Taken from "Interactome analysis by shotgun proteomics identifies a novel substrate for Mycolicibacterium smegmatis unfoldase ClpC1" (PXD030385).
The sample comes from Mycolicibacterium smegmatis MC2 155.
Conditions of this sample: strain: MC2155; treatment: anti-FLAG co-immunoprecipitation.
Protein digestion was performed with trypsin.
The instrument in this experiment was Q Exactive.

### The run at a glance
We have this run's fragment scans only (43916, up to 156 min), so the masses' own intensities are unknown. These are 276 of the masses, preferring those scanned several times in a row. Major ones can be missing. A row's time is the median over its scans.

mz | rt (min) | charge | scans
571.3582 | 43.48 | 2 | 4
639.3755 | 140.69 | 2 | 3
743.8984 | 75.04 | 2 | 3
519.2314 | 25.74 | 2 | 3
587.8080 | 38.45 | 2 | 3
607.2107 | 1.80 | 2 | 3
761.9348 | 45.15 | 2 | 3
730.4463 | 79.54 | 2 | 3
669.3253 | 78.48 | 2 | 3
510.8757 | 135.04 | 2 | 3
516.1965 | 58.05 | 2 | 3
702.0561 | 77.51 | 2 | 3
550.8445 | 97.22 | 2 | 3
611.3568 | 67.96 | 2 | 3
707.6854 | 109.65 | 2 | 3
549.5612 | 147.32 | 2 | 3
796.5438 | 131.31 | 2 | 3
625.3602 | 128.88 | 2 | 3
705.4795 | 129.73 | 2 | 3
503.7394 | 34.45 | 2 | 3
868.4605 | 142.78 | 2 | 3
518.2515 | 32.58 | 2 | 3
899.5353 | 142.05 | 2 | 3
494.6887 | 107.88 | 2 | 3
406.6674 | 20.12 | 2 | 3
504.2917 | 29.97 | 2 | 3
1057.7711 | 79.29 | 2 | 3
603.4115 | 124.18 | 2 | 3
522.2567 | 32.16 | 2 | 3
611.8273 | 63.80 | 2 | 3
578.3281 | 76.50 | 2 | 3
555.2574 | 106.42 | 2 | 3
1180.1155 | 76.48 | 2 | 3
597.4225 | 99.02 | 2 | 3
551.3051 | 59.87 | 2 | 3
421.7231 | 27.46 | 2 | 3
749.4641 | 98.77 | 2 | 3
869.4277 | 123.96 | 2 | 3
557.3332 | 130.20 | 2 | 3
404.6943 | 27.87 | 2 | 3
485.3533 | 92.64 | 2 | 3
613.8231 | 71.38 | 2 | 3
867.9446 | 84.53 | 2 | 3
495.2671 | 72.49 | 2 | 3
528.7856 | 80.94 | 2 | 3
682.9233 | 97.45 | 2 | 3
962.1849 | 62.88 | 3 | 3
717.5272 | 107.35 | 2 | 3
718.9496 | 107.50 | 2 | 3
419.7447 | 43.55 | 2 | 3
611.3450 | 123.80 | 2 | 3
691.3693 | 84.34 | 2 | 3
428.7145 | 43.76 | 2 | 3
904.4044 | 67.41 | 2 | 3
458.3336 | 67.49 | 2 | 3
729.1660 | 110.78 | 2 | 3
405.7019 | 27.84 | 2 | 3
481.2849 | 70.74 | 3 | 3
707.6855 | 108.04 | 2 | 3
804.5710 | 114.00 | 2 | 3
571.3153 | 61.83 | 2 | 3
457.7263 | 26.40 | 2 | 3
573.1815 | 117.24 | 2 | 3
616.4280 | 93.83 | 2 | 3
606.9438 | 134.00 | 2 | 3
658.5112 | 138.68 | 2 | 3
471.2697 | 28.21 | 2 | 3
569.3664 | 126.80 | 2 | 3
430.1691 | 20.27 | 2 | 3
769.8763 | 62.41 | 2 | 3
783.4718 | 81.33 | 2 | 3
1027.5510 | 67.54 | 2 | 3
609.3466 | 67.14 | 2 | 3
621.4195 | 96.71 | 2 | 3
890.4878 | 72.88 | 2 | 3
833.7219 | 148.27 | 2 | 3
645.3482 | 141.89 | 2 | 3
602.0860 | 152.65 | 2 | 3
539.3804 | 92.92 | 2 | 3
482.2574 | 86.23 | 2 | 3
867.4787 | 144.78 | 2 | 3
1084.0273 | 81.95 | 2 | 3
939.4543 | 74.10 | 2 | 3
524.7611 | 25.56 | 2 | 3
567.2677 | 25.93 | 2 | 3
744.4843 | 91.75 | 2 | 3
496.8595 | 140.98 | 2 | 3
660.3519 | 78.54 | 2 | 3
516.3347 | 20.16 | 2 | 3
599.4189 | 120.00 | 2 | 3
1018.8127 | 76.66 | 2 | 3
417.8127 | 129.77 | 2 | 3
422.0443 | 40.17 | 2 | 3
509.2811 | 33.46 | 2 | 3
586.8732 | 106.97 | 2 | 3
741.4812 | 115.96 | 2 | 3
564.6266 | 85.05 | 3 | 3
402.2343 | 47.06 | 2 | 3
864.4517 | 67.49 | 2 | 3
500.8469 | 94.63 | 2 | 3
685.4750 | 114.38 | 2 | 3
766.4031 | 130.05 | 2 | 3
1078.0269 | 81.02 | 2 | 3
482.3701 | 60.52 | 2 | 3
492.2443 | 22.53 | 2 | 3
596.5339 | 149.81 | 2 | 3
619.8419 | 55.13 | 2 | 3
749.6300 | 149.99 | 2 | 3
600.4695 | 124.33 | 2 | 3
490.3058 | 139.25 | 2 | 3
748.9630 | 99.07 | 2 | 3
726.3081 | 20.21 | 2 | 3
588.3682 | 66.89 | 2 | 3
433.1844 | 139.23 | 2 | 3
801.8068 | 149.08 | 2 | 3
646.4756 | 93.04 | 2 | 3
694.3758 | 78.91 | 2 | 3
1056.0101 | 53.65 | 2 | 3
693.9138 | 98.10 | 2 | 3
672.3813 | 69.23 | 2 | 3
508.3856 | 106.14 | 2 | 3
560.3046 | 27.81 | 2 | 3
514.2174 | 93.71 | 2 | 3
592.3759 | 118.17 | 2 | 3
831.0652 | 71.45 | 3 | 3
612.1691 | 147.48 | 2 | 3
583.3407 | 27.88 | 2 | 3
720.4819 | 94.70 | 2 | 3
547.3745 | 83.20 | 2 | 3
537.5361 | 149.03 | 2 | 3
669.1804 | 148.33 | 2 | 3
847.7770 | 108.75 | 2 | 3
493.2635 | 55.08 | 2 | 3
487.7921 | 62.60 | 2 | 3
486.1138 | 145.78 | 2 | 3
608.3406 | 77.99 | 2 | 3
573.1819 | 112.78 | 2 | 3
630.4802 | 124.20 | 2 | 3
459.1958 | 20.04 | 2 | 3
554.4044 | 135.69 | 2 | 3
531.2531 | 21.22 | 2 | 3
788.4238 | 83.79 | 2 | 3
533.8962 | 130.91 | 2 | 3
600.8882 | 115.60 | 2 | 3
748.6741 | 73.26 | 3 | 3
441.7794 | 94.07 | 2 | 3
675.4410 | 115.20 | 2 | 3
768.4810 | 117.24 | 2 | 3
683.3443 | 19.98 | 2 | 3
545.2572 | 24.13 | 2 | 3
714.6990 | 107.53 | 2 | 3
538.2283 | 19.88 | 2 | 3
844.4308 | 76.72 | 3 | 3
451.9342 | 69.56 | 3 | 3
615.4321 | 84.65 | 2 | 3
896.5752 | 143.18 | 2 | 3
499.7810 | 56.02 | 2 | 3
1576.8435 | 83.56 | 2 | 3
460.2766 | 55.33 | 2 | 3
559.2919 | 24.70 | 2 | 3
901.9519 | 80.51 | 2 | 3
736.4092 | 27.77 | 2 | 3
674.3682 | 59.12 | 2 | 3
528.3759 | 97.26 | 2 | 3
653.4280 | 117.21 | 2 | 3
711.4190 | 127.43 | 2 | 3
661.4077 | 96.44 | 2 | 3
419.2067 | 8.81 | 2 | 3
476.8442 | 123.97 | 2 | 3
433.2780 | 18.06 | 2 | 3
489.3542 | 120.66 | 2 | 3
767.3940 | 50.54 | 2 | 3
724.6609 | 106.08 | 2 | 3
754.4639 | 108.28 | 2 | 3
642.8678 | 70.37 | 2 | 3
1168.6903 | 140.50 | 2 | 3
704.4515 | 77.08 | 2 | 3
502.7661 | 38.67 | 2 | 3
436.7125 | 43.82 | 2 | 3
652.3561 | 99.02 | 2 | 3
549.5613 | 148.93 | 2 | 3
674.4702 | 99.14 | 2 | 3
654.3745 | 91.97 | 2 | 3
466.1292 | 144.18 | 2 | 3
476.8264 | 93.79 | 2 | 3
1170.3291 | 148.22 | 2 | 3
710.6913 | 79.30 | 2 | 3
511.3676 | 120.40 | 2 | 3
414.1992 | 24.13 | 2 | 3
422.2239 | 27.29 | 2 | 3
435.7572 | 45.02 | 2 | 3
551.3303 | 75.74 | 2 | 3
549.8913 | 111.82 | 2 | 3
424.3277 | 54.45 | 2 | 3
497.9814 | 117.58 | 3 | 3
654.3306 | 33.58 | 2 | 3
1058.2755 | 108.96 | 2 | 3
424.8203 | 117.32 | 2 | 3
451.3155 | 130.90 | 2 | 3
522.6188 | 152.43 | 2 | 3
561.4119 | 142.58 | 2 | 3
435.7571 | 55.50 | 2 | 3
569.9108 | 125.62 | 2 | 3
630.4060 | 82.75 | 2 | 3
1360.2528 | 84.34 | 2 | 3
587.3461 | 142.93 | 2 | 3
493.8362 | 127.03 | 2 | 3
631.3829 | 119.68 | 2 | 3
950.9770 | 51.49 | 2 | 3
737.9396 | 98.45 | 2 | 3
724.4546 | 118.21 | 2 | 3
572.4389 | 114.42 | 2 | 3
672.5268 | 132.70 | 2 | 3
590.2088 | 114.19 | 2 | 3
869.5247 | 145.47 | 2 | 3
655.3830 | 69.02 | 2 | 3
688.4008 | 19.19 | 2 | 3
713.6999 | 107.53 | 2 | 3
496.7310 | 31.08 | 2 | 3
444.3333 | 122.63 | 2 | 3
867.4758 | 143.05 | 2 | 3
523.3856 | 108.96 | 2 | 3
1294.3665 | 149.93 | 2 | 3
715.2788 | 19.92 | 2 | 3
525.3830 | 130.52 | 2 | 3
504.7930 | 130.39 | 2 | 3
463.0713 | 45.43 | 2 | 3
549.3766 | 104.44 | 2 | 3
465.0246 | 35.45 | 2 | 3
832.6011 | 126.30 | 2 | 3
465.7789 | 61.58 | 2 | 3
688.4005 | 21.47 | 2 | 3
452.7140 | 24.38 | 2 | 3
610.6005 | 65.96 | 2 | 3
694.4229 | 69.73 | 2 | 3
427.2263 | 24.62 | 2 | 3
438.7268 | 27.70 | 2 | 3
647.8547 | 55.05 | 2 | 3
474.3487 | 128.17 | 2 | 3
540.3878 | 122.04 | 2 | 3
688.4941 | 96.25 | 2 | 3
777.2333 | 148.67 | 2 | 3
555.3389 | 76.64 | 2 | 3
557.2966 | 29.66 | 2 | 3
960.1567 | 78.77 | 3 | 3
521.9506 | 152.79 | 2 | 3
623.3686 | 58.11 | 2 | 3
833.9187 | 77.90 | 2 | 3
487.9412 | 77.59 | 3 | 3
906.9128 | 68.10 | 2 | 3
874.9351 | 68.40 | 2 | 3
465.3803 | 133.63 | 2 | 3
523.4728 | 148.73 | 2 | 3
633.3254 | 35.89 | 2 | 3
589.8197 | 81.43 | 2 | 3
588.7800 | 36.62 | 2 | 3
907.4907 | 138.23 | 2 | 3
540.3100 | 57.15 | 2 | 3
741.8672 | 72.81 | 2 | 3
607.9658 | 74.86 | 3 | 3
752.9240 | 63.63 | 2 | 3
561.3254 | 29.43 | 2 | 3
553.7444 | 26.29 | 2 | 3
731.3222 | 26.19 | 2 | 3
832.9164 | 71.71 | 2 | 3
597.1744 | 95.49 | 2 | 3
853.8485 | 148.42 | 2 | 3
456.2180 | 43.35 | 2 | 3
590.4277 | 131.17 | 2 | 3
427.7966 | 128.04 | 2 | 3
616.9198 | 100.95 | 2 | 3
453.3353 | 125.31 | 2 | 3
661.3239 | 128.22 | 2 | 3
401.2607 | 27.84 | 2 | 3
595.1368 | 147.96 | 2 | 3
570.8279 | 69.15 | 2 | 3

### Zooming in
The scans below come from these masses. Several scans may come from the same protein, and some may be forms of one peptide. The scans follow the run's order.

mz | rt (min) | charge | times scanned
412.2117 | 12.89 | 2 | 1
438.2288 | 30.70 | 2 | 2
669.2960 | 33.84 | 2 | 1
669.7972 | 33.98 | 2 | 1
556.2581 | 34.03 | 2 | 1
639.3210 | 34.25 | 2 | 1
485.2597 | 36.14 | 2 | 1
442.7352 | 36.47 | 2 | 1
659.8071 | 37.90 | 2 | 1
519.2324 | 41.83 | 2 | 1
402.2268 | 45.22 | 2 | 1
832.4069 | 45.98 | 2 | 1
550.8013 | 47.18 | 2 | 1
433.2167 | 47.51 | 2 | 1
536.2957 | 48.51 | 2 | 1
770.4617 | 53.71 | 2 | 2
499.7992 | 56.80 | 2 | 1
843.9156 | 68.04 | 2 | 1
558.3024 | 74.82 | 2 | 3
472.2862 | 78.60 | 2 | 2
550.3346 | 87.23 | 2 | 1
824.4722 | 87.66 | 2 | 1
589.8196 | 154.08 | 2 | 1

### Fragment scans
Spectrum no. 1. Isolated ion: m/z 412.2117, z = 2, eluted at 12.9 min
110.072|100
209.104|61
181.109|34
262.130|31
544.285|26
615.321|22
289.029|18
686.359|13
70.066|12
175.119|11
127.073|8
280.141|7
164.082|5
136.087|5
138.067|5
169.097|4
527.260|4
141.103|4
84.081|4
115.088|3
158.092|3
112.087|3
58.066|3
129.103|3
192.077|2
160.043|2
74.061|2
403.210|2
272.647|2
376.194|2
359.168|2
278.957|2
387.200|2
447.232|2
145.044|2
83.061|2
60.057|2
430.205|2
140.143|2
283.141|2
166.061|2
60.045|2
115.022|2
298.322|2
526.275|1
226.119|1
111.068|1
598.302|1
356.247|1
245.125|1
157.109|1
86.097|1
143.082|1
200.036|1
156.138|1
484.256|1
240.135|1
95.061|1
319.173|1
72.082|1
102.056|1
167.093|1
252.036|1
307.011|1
Proposed peptide: HAAPAGGSR, probability 99%
Assignments:
| m/z | ion |
|---|---|
| 60.045 | imm(S) |
| 70.066 | imm(P) |
| 110.072 | imm(H) |
| 112.087 | imm(R-NH3) |
| 115.088 | internal-AA-CO |
| 141.103 | internal-AP-CO |
| 143.082 | internal-AA |
| 157.109 | y1-H2O |
| 158.092 | y1-NH3 |
| 169.097 | internal-AP |
| 175.119 | y1 |
| 181.109 | a2 |
| 209.104 | b2 |
| 226.119 | internal-PAG |
| 240.135 | internal-AAP |
| 245.125 | y2-NH3 |
| 262.130 | b3-H2O |
| 272.647 | y6++ |
| 280.141 | b3 |
| 283.141 | internal-PAGG |
| 319.173 | y3 |
| 359.168 | y4-NH3 |
| 376.194 | y4 |
| 403.210 | prec-H2O++ |
| 430.205 | y5-NH3 |
| 447.232 | y5 |
| 526.275 | y6-H2O |
| 527.260 | y6-NH3 |
| 544.285 | y6 |
| 615.321 | y7 |
| 686.359 | y8 |

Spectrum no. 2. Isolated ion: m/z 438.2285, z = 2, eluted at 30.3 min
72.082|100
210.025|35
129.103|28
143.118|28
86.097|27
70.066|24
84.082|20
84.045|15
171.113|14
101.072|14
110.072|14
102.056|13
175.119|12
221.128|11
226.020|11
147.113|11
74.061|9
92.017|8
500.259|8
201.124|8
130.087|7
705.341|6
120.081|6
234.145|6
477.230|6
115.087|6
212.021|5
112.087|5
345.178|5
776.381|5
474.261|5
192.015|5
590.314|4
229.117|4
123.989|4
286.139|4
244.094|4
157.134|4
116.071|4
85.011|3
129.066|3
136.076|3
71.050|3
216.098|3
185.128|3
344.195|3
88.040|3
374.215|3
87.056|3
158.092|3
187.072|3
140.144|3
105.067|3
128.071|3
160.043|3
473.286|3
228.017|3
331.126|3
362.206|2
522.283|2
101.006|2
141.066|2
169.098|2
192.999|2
Proposed peptide: VADIDQSK, probability 99%
Assignments:
| m/z | ion |
|---|---|
| 72.082 | imm(V) |
| 84.045 | imm(Q-NH3) |
| 84.082 | imm(K-NH3) |
| 86.097 | imm(L/I) |
| 88.040 | imm(D) |
| 101.072 | imm(Q) |
| 129.103 | y1-H2O |
| 130.087 | y1-NH3 |
| 143.118 | a2 |
| 147.113 | y1 |
| 171.113 | b2 |
| 234.145 | y2 |
| 286.139 | b3 |
| 331.126 | internal-DQS |
| 344.195 | y3-H2O |
| 345.178 | y3-NH3 |
| 362.206 | y3 |
| 477.230 | y4 |
| 590.314 | y5 |
| 705.341 | y6 |
| 776.381 | y7 |

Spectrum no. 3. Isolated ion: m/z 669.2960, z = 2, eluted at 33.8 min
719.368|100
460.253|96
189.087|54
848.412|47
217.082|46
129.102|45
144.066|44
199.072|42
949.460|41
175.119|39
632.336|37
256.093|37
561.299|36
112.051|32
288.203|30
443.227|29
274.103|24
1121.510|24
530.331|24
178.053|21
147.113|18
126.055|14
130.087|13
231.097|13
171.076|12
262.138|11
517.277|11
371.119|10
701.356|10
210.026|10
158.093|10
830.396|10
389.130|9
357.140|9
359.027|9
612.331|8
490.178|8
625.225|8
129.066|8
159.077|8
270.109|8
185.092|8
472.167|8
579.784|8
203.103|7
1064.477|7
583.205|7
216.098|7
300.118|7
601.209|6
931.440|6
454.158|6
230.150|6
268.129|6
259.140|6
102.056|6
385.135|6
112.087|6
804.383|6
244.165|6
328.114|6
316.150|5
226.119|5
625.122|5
Proposed peptide: DTGDTESATPSTR, probability 99%
Assignments:
| m/z | ion |
|---|---|
| 102.056 | imm(E) |
| 112.087 | imm(R-NH3) |
| 158.093 | y1-NH3 |
| 159.077 | internal-TG |
| 175.119 | y1 |
| 185.092 | internal-PS |
| 189.087 | a2 |
| 199.072 | b2-H2O |
| 203.103 | internal-TE-CO |
| 217.082 | b2 |
| 231.097 | internal-TE |
| 256.093 | b3-H2O |
| 259.140 | y2-NH3 |
| 274.103 | b3 |
| 371.119 | b4-H2O |
| 389.130 | b4 |
| 443.227 | y4-NH3 |
| 460.253 | y4 |
| 472.167 | b5-H2O |
| 490.178 | b5 |
| 561.299 | y5 |
| 601.209 | b6-H2O |
| 632.336 | y6 |
| 701.356 | y7-H2O |
| 719.368 | y7 |
| 830.396 | y8-H2O |
| 848.412 | y8 |
| 931.440 | y9-H2O |
| 949.460 | y9 |
| 1064.477 | y10 |
| 1121.510 | y11 |

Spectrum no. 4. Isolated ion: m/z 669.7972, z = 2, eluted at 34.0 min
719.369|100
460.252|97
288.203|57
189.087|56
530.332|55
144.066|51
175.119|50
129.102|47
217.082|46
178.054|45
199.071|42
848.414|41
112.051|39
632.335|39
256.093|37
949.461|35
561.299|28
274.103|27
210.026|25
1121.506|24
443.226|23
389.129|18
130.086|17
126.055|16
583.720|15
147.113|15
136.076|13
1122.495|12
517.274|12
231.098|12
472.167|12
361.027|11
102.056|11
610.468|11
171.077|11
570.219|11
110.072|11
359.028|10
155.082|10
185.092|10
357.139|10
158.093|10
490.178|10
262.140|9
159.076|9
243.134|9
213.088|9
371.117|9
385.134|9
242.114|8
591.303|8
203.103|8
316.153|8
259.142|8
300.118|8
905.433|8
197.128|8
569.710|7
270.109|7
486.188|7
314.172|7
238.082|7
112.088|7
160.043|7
Proposed peptide: DTGDTESATPSTR as its M+1 isotope, probability 99%
Assignments:
| m/z | ion |
|---|---|
| 102.056 | imm(E) |
| 112.088 | imm(R-NH3) |
| 158.093 | y1-NH3 |
| 159.076 | internal-TG |
| 175.119 | y1 |
| 185.092 | internal-PS |
| 189.087 | a2 |
| 199.071 | b2-H2O |
| 203.103 | internal-TE-CO |
| 213.088 | internal-TE-H2O |
| 217.082 | b2 |
| 231.098 | internal-TE |
| 256.093 | b3-H2O |
| 259.142 | y2-NH3 |
| 274.103 | b3 |
| 371.117 | b4-H2O |
| 389.129 | b4 |
| 443.226 | y4-NH3 |
| 460.252 | y4 |
| 472.167 | b5-H2O |
| 490.178 | b5 |
| 561.299 | y5 |
| 632.335 | y6 |
| 719.369 | y7 |
| 848.414 | y8 |
| 949.461 | y9 |
| 1121.506 | y11 |

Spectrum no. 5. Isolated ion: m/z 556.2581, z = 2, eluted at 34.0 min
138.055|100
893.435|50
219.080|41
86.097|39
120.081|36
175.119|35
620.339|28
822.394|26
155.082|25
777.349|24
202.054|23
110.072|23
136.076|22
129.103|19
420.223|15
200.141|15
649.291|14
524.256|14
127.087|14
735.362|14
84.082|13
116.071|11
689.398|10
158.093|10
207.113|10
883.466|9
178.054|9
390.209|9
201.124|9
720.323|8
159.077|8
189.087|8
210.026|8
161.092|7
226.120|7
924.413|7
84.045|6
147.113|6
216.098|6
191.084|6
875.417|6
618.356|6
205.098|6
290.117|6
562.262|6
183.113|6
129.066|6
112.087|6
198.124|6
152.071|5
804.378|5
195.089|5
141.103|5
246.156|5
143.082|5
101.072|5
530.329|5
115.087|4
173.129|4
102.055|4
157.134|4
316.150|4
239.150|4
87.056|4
Proposed peptide: AM[Oxidation]ASDSISSAR, probability 99%
Assignments:
| m/z | ion |
|---|---|
| 86.097 | imm(L/I) |
| 112.087 | imm(R-NH3) |
| 155.082 | b2-CH4SO |
| 158.093 | y1-NH3 |
| 175.119 | y1 |
| 191.084 | a2 |
| 219.080 | b2 |
| 226.120 | b3-CH4SO |
| 246.156 | y2 |
| 290.117 | b3 |
| 316.150 | internal-DSI |
| 420.223 | y4 |
| 524.256 | prec-CH4SO++ |
| 620.339 | y6 |
| 735.362 | y7 |
| 804.378 | y8-H2O |
| 822.394 | y8 |
| 875.417 | y9-H2O |
| 893.435 | y9 |

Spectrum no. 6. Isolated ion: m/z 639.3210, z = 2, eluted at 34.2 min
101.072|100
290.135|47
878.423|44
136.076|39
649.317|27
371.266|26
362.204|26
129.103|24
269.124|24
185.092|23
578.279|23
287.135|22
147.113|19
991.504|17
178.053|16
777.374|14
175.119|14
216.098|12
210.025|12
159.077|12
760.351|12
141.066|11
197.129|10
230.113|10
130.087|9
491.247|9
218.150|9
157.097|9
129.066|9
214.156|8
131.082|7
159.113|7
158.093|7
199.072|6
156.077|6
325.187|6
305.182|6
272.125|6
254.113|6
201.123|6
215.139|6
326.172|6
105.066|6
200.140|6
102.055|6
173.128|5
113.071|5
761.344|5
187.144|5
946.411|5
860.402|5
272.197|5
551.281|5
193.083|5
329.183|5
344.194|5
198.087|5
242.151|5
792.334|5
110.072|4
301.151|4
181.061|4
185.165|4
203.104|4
Proposed peptide: ASQLTQASEGSAK, probability 99%
Assignments:
| m/z | ion |
|---|---|
| 101.072 | imm(Q) |
| 102.055 | imm(E) |
| 129.103 | y1-H2O |
| 130.087 | y1-NH3 |
| 131.082 | a2 |
| 141.066 | b2-H2O |
| 147.113 | y1 |
| 159.077 | b2 |
| 198.087 | internal-GSA-H2O |
| 200.140 | y2-H2O |
| 201.123 | y2-NH3 |
| 216.098 | internal-GSA |
| 218.150 | y2 |
| 269.124 | b3-H2O |
| 287.135 | b3 |
| 301.151 | internal-TQA |
| 305.182 | y3 |
| 329.183 | internal-SQL |
| 344.194 | y4-H2O |
| 362.204 | y4 |
| 491.247 | y5 |
| 551.281 | y11-H2O++ |
| 578.279 | y6 |
| 649.317 | y7 |
| 760.351 | y8-NH3 |
| 777.374 | y8 |
| 878.423 | y9 |
| 991.504 | y10 |

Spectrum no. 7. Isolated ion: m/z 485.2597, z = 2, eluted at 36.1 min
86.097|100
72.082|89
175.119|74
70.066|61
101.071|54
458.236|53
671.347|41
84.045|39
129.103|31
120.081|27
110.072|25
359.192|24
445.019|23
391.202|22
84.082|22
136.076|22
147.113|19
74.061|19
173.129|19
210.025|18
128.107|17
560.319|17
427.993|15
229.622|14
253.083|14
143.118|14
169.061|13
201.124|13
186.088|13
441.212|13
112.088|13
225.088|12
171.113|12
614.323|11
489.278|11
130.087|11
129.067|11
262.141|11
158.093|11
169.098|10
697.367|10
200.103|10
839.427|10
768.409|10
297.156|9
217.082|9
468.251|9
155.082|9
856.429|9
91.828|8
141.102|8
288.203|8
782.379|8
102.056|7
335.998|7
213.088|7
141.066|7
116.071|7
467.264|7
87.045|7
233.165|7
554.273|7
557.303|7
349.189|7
Proposed peptide: LGQGGVPADR, probability 99%
Assignments:
| m/z | ion |
|---|---|
| 70.066 | imm(P) |
| 72.082 | imm(V) |
| 84.045 | imm(Q-NH3) |
| 86.097 | imm(L/I) |
| 101.071 | imm(Q) |
| 112.088 | imm(R-NH3) |
| 141.102 | internal-PA-CO |
| 143.118 | a2 |
| 158.093 | y1-NH3 |
| 169.098 | internal-PA |
| 171.113 | b2 |
| 175.119 | y1 |
| 186.088 | internal-GQ |
| 391.202 | y8-H2O++ |
| 441.212 | y4-NH3 |
| 458.236 | y4 |
| 557.303 | y5 |
| 614.323 | y6 |
| 671.347 | y7 |
| 782.379 | y8-NH3 |
| 856.429 | y9 |

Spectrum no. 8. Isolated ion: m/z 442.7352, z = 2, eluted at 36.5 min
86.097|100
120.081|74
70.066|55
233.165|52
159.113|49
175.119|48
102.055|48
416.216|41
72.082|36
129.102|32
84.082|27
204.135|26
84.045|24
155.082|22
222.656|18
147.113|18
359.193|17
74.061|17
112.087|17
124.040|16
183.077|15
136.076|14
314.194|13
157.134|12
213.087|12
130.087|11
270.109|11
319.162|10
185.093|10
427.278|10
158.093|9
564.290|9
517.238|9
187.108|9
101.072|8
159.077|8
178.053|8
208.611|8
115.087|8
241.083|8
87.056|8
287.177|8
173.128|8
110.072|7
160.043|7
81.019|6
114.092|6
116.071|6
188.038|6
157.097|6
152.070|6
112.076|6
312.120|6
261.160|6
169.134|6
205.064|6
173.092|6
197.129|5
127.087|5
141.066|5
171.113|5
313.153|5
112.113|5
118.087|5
Proposed peptide: TKEGFFR, probability 80%; else anything else, probability 20%
Assignments:
| m/z | ion |
|---|---|
| 74.061 | a1 |
| 84.045 | imm(E-H2O) |
| 84.082 | imm(K-NH3) |
| 102.055 | imm(E) |
| 112.087 | imm(R-NH3) |
| 120.081 | imm(F) |
| 158.093 | y1-NH3 |
| 175.119 | y1 |
| 208.611 | b4++ |
| 319.162 | y5-H2O++ |
| 359.193 | b3 |
| 416.216 | b4 |

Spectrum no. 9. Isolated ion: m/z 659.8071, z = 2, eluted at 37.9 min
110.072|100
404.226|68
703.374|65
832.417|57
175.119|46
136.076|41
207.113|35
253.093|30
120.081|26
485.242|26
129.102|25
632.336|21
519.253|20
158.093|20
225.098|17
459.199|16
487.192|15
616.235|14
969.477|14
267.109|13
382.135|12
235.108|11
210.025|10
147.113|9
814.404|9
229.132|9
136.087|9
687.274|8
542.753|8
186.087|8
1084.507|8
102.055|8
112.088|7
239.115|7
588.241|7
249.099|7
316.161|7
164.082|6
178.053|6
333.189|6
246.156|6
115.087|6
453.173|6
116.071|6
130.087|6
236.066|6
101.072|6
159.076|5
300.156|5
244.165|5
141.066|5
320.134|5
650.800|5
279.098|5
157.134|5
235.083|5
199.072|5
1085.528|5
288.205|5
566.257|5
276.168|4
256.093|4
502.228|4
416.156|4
Proposed peptide: AYDHEAIDASAR, probability 99%
Assignments:
| m/z | ion |
|---|---|
| 102.055 | imm(E) |
| 110.072 | imm(H) |
| 112.088 | imm(R-NH3) |
| 136.076 | imm(Y) |
| 141.066 | internal-AS-H2O |
| 158.093 | y1-NH3 |
| 159.076 | internal-AS |
| 175.119 | y1 |
| 207.113 | a2 |
| 225.098 | internal-DH-CO |
| 229.132 | y2-NH3 |
| 235.108 | b2 |
| 239.115 | internal-HE-CO |
| 246.156 | y2 |
| 249.099 | internal-HE-H2O |
| 253.093 | internal-DH |
| 267.109 | internal-HE |
| 279.098 | internal-YD |
| 300.156 | internal-AID |
| 316.161 | y3-NH3 |
| 333.189 | y3 |
| 382.135 | internal-DHE |
| 404.226 | y4 |
| 416.156 | internal-YDH |
| 453.173 | internal-DHEA |
| 459.199 | a4 |
| 485.242 | y9++ |
| 487.192 | b4 |
| 502.228 | y5-NH3 |
| 519.253 | y5 |
| 542.753 | y10++ |
| 588.241 | a5 |
| 616.235 | b5 |
| 632.336 | y6 |
| 650.800 | prec-H2O++ |
| 687.274 | b6 |
| 703.374 | y7 |
| 814.404 | y8-H2O |
| 832.417 | y8 |
| 969.477 | y9 |
| 1084.507 | y10 |

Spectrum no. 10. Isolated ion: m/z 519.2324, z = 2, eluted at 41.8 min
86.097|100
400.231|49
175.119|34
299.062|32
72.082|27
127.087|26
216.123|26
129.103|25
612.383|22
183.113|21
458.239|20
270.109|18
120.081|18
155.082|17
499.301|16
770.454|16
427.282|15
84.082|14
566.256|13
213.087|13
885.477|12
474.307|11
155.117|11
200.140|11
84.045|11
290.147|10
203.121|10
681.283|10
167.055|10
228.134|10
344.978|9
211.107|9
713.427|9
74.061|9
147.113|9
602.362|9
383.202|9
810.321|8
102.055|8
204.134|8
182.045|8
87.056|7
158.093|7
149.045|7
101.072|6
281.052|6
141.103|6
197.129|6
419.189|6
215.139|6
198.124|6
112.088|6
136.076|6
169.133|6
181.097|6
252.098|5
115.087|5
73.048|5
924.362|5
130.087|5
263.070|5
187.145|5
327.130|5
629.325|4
Proposed peptide: LNEDFEDR, probability 99%
Assignments:
| m/z | ion |
|---|---|
| 84.045 | imm(E-H2O) |
| 86.097 | imm(L/I) |
| 87.056 | imm(N) |
| 102.055 | imm(E) |
| 112.088 | imm(R-NH3) |
| 120.081 | imm(F) |
| 158.093 | y1-NH3 |
| 175.119 | y1 |
| 200.140 | a2 |
| 211.107 | b2-NH3 |
| 228.134 | b2 |
| 290.147 | y2 |
| 419.189 | y3 |
| 566.256 | y4 |
| 681.283 | y5 |
| 810.321 | y6 |
| 924.362 | y7 |

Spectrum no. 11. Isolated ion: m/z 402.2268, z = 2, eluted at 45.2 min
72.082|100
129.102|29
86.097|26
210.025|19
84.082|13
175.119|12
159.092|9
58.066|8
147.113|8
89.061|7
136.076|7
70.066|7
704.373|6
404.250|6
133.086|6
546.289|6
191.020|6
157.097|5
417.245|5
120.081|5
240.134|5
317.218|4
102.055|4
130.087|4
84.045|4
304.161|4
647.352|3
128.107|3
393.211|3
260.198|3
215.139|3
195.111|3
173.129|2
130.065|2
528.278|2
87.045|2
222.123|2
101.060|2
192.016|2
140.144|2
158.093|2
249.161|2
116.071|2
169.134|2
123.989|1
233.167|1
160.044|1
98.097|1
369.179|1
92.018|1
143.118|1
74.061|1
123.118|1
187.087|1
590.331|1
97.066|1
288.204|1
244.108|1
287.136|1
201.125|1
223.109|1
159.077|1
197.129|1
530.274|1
Proposed peptide: VGGWSGLK, probability 99%
Assignments:
| m/z | ion |
|---|---|
| 72.082 | imm(V) |
| 84.082 | imm(K-NH3) |
| 86.097 | imm(L/I) |
| 129.102 | a2 |
| 130.087 | y1-NH3 |
| 147.113 | y1 |
| 157.097 | b2 |
| 159.092 | imm(W) |
| 244.108 | internal-GW |
| 260.198 | y2 |
| 317.218 | y3 |
| 404.250 | y4 |
| 590.331 | y5 |
| 647.352 | y6 |
| 704.373 | y7 |

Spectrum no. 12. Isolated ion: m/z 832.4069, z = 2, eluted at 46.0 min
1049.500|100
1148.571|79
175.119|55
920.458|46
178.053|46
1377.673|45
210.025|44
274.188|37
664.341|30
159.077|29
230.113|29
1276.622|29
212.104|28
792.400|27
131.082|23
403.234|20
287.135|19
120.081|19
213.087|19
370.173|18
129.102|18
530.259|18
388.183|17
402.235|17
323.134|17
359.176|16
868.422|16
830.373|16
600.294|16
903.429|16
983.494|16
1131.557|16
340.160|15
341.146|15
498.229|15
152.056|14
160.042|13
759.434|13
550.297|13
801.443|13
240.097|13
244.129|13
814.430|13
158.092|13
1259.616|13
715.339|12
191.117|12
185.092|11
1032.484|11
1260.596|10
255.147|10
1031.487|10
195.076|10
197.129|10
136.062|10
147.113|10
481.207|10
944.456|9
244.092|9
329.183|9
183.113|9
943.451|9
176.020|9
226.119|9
Proposed peptide: SAQTQVEQQNFEVR, probability 99%
Assignments:
| m/z | ion |
|---|---|
| 120.081 | imm(F) |
| 131.082 | a2 |
| 158.092 | y1-NH3 |
| 159.077 | b2 |
| 175.119 | y1 |
| 212.104 | internal-QT-H2O |
| 230.113 | internal-QT |
| 274.188 | y2 |
| 287.135 | b3 |
| 329.183 | internal-TQV |
| 370.173 | b4-H2O |
| 388.183 | b4 |
| 403.234 | y3 |
| 498.229 | b5-H2O |
| 550.297 | y4 |
| 664.341 | y5 |
| 792.400 | y6 |
| 903.429 | y7-NH3 |
| 920.458 | y7 |
| 1031.487 | y8-H2O |
| 1032.484 | y8-NH3 |
| 1049.500 | y8 |
| 1148.571 | y9 |
| 1259.616 | y10-NH3 |
| 1276.622 | y10 |
| 1377.673 | y11 |

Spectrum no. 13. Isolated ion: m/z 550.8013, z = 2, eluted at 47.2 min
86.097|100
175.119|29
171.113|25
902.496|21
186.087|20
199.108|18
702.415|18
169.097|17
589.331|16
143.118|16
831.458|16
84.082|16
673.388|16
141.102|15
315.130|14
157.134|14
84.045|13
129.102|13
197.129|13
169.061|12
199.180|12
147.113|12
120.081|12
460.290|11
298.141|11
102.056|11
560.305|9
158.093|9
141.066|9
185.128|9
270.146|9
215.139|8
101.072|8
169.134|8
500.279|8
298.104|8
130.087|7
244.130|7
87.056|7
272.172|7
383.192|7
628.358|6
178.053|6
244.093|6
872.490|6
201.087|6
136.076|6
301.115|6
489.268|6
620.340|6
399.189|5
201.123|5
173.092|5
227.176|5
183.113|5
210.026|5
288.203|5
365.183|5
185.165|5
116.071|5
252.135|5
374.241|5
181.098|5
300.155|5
Proposed peptide: TPAEIETLAR, probability 99%
Assignments:
| m/z | ion |
|---|---|
| 84.045 | imm(E-H2O) |
| 86.097 | imm(L/I) |
| 102.056 | imm(E) |
| 141.102 | internal-PA-CO |
| 157.134 | internal-LA-CO |
| 158.093 | y1-NH3 |
| 169.097 | internal-PA |
| 171.113 | a2 |
| 173.092 | internal-AE-CO |
| 175.119 | y1 |
| 181.098 | b2-H2O |
| 185.128 | internal-LA |
| 197.129 | internal-TL-H2O |
| 199.108 | b2 |
| 201.087 | internal-AE |
| 215.139 | internal-TL |
| 252.135 | b3-H2O |
| 270.146 | b3 |
| 298.141 | internal-PAE |
| 399.189 | b4 |
| 460.290 | y4 |
| 500.279 | y9++ |
| 589.331 | y5 |
| 702.415 | y6 |
| 831.458 | y7 |
| 902.496 | y8 |

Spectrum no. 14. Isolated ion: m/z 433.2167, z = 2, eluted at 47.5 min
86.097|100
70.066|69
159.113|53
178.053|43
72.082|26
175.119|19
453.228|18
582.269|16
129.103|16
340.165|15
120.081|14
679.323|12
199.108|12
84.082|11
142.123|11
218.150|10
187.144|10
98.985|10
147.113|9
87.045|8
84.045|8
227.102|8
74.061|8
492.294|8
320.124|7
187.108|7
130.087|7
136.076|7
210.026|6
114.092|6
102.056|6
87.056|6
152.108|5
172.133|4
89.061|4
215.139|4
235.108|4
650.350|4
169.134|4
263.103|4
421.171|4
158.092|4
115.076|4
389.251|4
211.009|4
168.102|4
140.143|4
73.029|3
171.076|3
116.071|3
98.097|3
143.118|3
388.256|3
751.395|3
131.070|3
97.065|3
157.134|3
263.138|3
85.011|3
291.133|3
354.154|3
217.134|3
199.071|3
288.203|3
Proposed peptide: SVPEFMR, probability 90%
Assignments:
| m/z | ion |
|---|---|
| 70.066 | imm(P) |
| 72.082 | imm(V) |
| 84.045 | imm(E-H2O) |
| 102.056 | imm(E) |
| 120.081 | imm(F) |
| 158.092 | y1-NH3 |
| 159.113 | a2 |
| 175.119 | y1 |
| 187.108 | b2 |
| 340.165 | y5++ |
| 453.228 | y3 |
| 582.269 | y4 |
| 679.323 | y5 |

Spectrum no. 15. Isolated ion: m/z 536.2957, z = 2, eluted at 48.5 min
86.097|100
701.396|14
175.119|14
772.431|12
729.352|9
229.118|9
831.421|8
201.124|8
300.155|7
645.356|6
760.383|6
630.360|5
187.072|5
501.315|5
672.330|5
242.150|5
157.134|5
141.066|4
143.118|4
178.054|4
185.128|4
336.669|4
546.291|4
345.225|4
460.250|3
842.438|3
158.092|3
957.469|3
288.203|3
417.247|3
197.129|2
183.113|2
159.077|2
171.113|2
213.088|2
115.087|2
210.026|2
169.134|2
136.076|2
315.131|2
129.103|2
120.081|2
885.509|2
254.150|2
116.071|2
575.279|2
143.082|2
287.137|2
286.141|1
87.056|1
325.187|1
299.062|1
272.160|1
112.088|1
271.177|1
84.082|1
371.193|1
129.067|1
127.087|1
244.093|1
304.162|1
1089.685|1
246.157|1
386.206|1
Proposed peptide: ADLAAENVLR, probability 99%
Assignments:
| m/z | ion |
|---|---|
| 86.097 | imm(L/I) |
| 87.056 | imm(N) |
| 112.088 | imm(R-NH3) |
| 115.087 | internal-AA-CO |
| 143.082 | internal-AA |
| 157.134 | internal-LA-CO |
| 158.092 | y1-NH3 |
| 159.077 | a2 |
| 175.119 | y1 |
| 185.128 | internal-LA |
| 187.072 | b2 |
| 201.124 | internal-DL-CO |
| 229.118 | internal-DL |
| 244.093 | internal-EN |
| 271.177 | y2-NH3 |
| 272.160 | a3 |
| 288.203 | y2 |
| 300.155 | b3 |
| 315.131 | internal-AEN |
| 371.193 | b4 |
| 501.315 | y4 |
| 630.360 | y5 |
| 701.396 | y6 |
| 772.431 | y7 |
| 885.509 | y8 |

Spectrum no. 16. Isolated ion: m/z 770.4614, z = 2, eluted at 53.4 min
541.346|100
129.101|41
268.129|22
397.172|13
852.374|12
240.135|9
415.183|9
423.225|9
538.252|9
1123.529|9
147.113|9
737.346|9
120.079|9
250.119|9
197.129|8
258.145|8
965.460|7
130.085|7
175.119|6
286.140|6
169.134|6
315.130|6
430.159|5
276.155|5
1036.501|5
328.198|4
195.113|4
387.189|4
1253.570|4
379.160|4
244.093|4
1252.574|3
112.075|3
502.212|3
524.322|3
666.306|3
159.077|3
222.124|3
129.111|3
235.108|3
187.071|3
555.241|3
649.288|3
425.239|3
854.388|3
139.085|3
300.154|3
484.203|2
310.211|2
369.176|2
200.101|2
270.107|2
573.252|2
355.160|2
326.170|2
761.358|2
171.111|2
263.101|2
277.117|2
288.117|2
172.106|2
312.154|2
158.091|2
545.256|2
Proposed peptide: not identified

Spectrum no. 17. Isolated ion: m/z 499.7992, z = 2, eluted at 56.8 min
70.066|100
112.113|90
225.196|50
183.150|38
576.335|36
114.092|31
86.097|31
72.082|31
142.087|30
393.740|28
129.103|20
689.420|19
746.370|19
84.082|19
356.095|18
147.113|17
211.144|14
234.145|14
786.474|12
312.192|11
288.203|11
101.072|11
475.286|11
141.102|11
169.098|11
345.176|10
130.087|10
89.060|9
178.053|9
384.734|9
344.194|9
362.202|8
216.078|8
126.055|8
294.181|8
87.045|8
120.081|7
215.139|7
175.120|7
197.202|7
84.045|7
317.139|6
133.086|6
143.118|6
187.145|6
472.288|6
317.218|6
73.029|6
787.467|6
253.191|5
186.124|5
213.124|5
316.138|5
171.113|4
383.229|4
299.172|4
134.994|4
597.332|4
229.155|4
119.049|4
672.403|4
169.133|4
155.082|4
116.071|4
Proposed peptide: [Acetyl]-VAPLTLQSK, probability 99%
Assignments:
| m/z | ion |
|---|---|
| 70.066 | imm(P) |
| 72.082 | imm(V) |
| 84.045 | imm(Q-NH3) |
| 84.082 | imm(K-NH3) |
| 86.097 | imm(L/I) |
| 101.072 | imm(Q) |
| 114.092 | a1 |
| 129.103 | y1-H2O |
| 130.087 | y1-NH3 |
| 141.102 | internal-AP-CO |
| 142.087 | b1 |
| 147.113 | y1 |
| 169.098 | internal-AP |
| 183.150 | internal-PL-CO |
| 187.145 | internal-LT-CO |
| 211.144 | internal-PL |
| 213.124 | b2 |
| 215.139 | internal-LT |
| 234.145 | y2 |
| 294.181 | internal-PLT-H2O |
| 312.192 | internal-PLT |
| 344.194 | y3-H2O |
| 345.176 | y3-NH3 |
| 362.202 | y3 |
| 383.229 | internal-APLT |
| 384.734 | y7-H2O++ |
| 393.740 | y7++ |
| 475.286 | y4 |
| 576.335 | y5 |
| 689.420 | y6 |
| 786.474 | y7 |

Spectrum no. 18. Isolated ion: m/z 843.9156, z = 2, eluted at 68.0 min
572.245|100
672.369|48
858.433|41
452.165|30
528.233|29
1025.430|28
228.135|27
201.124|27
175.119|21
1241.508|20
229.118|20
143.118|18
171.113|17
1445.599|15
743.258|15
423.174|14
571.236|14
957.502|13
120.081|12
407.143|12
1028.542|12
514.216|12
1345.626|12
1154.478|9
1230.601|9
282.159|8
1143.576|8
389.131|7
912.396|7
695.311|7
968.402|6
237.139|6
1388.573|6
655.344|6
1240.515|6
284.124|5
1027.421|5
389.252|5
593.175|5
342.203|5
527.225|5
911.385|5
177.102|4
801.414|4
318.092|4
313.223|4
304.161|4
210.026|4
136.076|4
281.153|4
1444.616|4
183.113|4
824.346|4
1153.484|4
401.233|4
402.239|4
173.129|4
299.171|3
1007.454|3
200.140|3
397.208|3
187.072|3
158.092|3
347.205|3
Proposed peptide: DLIDSDAVGEPGELTR, probability 99%
Assignments:
| m/z | ion |
|---|---|
| 158.092 | y1-NH3 |
| 175.119 | y1 |
| 201.124 | a2 |
| 228.135 | internal-AVG |
| 229.118 | b2 |
| 284.124 | internal-GEP |
| 318.092 | internal-DSD |
| 342.203 | b3 |
| 389.131 | internal-DSDA |
| 389.252 | y3 |
| 397.208 | internal-PGEL |
| 655.344 | y6-NH3 |
| 672.369 | y6 |
| 801.414 | y7 |
| 858.433 | y8 |
| 957.502 | y9 |
| 1028.542 | y10 |
| 1143.576 | y11 |
| 1230.601 | y12 |
| 1345.626 | y13 |

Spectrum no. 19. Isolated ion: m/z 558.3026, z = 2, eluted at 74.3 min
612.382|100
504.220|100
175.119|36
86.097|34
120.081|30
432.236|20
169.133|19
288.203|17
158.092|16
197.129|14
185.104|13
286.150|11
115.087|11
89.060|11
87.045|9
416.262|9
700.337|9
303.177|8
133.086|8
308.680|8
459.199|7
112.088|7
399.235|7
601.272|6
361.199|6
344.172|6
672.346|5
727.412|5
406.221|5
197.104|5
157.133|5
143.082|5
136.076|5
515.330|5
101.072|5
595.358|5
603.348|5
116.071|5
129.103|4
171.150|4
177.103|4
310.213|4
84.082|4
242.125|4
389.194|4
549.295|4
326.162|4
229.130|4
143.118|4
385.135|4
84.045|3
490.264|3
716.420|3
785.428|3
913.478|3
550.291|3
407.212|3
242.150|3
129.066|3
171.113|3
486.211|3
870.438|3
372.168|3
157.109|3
Proposed peptide: LREGM[Oxidation]PIGAR, probability 95%
Assignments:
| m/z | ion |
|---|---|
| 84.045 | imm(E-H2O) |
| 86.097 | imm(L/I) |
| 112.088 | imm(R-NH3) |
| 157.109 | y1-H2O |
| 158.092 | y1-NH3 |
| 175.119 | y1 |
| 229.130 | y2-NH3 |
| 242.150 | internal-IGA |
| 286.150 | y3-NH3 |
| 303.177 | y3 |
| 399.235 | b3 |
| 407.212 | b7++ |
| 416.262 | y4 |
| 549.295 | prec-H2O++ |
| 672.346 | a6 |
| 700.337 | b6 |
| 870.438 | b8 |

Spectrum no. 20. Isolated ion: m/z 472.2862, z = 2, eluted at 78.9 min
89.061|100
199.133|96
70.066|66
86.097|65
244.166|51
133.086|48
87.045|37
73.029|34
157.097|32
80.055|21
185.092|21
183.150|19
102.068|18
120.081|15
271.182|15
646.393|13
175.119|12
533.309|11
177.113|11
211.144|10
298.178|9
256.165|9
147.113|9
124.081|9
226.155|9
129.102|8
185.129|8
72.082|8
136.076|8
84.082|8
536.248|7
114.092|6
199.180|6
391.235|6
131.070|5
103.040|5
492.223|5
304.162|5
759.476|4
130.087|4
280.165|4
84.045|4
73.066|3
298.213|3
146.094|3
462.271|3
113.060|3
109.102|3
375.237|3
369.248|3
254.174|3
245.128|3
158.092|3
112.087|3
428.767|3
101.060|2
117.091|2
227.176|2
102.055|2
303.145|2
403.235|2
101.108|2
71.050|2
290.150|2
Proposed peptide: SPIIAAFPK, probability 99%
Assignments:
| m/z | ion |
|---|---|
| 70.066 | imm(P) |
| 84.082 | imm(K-NH3) |
| 86.097 | imm(L/I) |
| 101.108 | imm(K) |
| 120.081 | imm(F) |
| 129.102 | y1-H2O |
| 130.087 | y1-NH3 |
| 147.113 | y1 |
| 157.097 | a2 |
| 185.092 | b2 |
| 226.155 | y2-H2O |
| 244.166 | y2 |
| 256.165 | internal-IAA |
| 280.165 | b3-H2O |
| 290.150 | internal-AAF |
| 298.178 | b3 |
| 298.213 | internal-IIA |
| 369.248 | internal-IIAA |
| 391.235 | y3 |
| 403.235 | internal-IAAF |
| 428.767 | y8++ |
| 462.271 | y4 |
| 533.309 | y5 |
| 646.393 | y6 |
| 759.476 | y7 |

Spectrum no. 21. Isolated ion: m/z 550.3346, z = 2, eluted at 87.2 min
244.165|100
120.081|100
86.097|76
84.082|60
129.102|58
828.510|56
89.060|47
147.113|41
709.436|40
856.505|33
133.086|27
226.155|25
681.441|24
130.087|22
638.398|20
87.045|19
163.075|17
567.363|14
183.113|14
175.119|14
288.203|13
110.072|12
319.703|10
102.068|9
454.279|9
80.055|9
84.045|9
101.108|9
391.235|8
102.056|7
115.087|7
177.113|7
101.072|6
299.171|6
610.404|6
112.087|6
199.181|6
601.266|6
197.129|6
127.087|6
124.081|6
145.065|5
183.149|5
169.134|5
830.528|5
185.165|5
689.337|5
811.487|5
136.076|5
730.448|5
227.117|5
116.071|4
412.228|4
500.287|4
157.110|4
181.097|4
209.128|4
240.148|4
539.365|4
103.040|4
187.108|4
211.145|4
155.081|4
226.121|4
Relative to scan 20, the neutral mass is about 156.10 Da heavier. Recurring here: that scan's y1, y2 and y3. Shifted by that mass: that scan's b3 to 454.279 (b4 here).
Proposed peptide: RSPIIAAFPK, probability 99%
Assignments:
| m/z | ion |
|---|---|
| 84.082 | imm(K-NH3) |
| 86.097 | imm(L/I) |
| 101.108 | imm(K) |
| 112.087 | imm(R-NH3) |
| 120.081 | imm(F) |
| 129.102 | y1-H2O |
| 130.087 | y1-NH3 |
| 147.113 | y1 |
| 183.149 | internal-PI-CO |
| 211.145 | internal-PI |
| 226.155 | y2-H2O |
| 227.117 | b2-NH3 |
| 244.165 | y2 |
| 319.703 | b6++ |
| 391.235 | y3 |
| 454.279 | b4 |
| 539.365 | a5 |
| 567.363 | b5 |
| 610.404 | a6 |
| 638.398 | b6 |
| 681.441 | a7 |
| 709.436 | b7 |
| 828.510 | a8 |
| 856.505 | b8 |

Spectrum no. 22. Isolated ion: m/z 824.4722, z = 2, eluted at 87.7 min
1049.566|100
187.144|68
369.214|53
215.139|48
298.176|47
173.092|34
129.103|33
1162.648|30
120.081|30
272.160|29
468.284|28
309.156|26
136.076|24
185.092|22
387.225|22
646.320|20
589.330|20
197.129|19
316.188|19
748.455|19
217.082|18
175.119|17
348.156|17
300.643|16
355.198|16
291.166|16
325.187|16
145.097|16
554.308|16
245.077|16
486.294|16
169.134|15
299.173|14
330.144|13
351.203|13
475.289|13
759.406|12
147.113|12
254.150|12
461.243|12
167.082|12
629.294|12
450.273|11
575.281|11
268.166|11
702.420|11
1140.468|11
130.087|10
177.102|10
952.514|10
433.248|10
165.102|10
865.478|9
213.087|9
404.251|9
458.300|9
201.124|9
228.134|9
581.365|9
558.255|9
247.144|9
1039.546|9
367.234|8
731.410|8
Proposed peptide: TLTAVLPSYLNALSGK, probability 99%
Assignments:
| m/z | ion |
|---|---|
| 129.103 | y1-H2O |
| 130.087 | y1-NH3 |
| 136.076 | imm(Y) |
| 145.097 | internal-TA-CO |
| 147.113 | y1 |
| 167.082 | internal-PS-H2O |
| 173.092 | internal-TA |
| 185.092 | internal-PS |
| 187.144 | a2 |
| 197.129 | b2-H2O |
| 201.124 | internal-LS |
| 215.139 | b2 |
| 228.134 | internal-LN |
| 254.150 | internal-TAV-H2O |
| 272.160 | internal-TAV |
| 291.166 | y3 |
| 298.176 | b3-H2O |
| 299.173 | internal-LNA |
| 316.188 | b3 |
| 330.144 | internal-PSY-H2O |
| 348.156 | internal-PSY |
| 369.214 | b4-H2O |
| 387.225 | b4 |
| 404.251 | y4 |
| 433.248 | y8++ |
| 458.300 | a5 |
| 461.243 | internal-LPSY |
| 468.284 | b5-H2O |
| 475.289 | y5 |
| 486.294 | b5 |
| 575.281 | internal-PSYLN |
| 581.365 | b6-H2O |
| 589.330 | y6 |
| 646.320 | internal-PSYLNA |
| 702.420 | y7 |
| 865.478 | y8 |
| 952.514 | y9 |
| 1049.566 | y10 |
| 1162.648 | y11 |

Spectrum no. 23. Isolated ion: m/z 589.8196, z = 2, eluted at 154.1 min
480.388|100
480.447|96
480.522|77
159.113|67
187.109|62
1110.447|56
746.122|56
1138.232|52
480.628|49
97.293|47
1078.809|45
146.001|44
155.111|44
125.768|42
Proposed peptide: unknown

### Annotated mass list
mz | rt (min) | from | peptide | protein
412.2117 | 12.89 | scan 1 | HAAPAGGSR | secA1
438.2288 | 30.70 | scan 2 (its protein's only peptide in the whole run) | VADIDQSK | Conserved membrane protein (I7GAS2) (rests on one peptide)
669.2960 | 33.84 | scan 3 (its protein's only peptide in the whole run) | DTGDTESATPSTR | DUF6542 domain-containing protein (I7FJM2) (rests on one peptide)
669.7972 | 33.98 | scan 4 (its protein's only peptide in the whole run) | DTGDTESATPSTR as its M+1 isotope | DUF6542 domain-containing protein (I7FJM2) (rests on one peptide)
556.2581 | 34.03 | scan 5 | AM[Oxidation]ASDSISSAR | Sodium:solute symporter (A0QYK4)
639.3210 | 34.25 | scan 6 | ASQLTQASEGSAK | FeS assembly protein SufD (I7FLB0)
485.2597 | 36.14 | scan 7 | LGQGGVPADR | FeS assembly protein SufD (I7FLB0)
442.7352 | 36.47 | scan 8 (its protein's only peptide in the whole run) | TKEGFFR (uncertain) | icl, if the peptide is right (rests on one peptide)
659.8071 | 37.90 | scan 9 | AYDHEAIDASAR | rpsJ
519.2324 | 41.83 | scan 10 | LNEDFEDR | MSMEG_4891
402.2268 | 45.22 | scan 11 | VGGWSGLK | Sodium:solute symporter (A0QYK4)
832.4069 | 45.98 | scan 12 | SAQTQVEQQNFEVR | secA1
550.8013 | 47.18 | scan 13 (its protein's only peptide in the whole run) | TPAEIETLAR | glpK (rests on one peptide)
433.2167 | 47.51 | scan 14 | SVPEFMR | Sodium:solute symporter (A0QYK4)
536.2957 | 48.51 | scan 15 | ADLAAENVLR | Sodium:solute symporter (A0QYK4)
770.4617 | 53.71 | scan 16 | unlabelled | -
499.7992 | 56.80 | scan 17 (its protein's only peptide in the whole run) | [Acetyl]-VAPLTLQSK | Xanthine/uracil permease (I7G3I6) (rests on one peptide)
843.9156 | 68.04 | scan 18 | DLIDSDAVGEPGELTR | secA1
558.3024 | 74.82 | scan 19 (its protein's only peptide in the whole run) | LREGM[Oxidation]PIGAR | rplE (rests on one peptide)
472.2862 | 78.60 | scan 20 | SPIIAAFPK | Sodium:solute symporter (A0QYK4)
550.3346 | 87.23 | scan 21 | RSPIIAAFPK | Sodium:solute symporter (A0QYK4)
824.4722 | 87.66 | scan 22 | TLTAVLPSYLNALSGK | secA1
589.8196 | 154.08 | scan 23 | unlabelled | -

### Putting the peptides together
- Scans 1, 12, 18 and 22: 4 peptides of Protein translocase subunit SecA 1 (secA1, P71533). These scans cover residues 105-120, 622-635, 714-729 and 922-930 of its 953 residues.
- Scans 5, 11, 14, 15, 20 and 21: 6 peptides of Sodium:solute symporter (MSMEG_3689, A0QYK4). These scans cover residues 11-20, 125-131, 222-229 and 293-313 of its 576 residues.
- Scans 6 and 7: 2 peptides of FeS assembly protein SufD (MSMEI_3044, I7FLB0). These scans cover residues 2-14 and 93-102 of its 403 residues.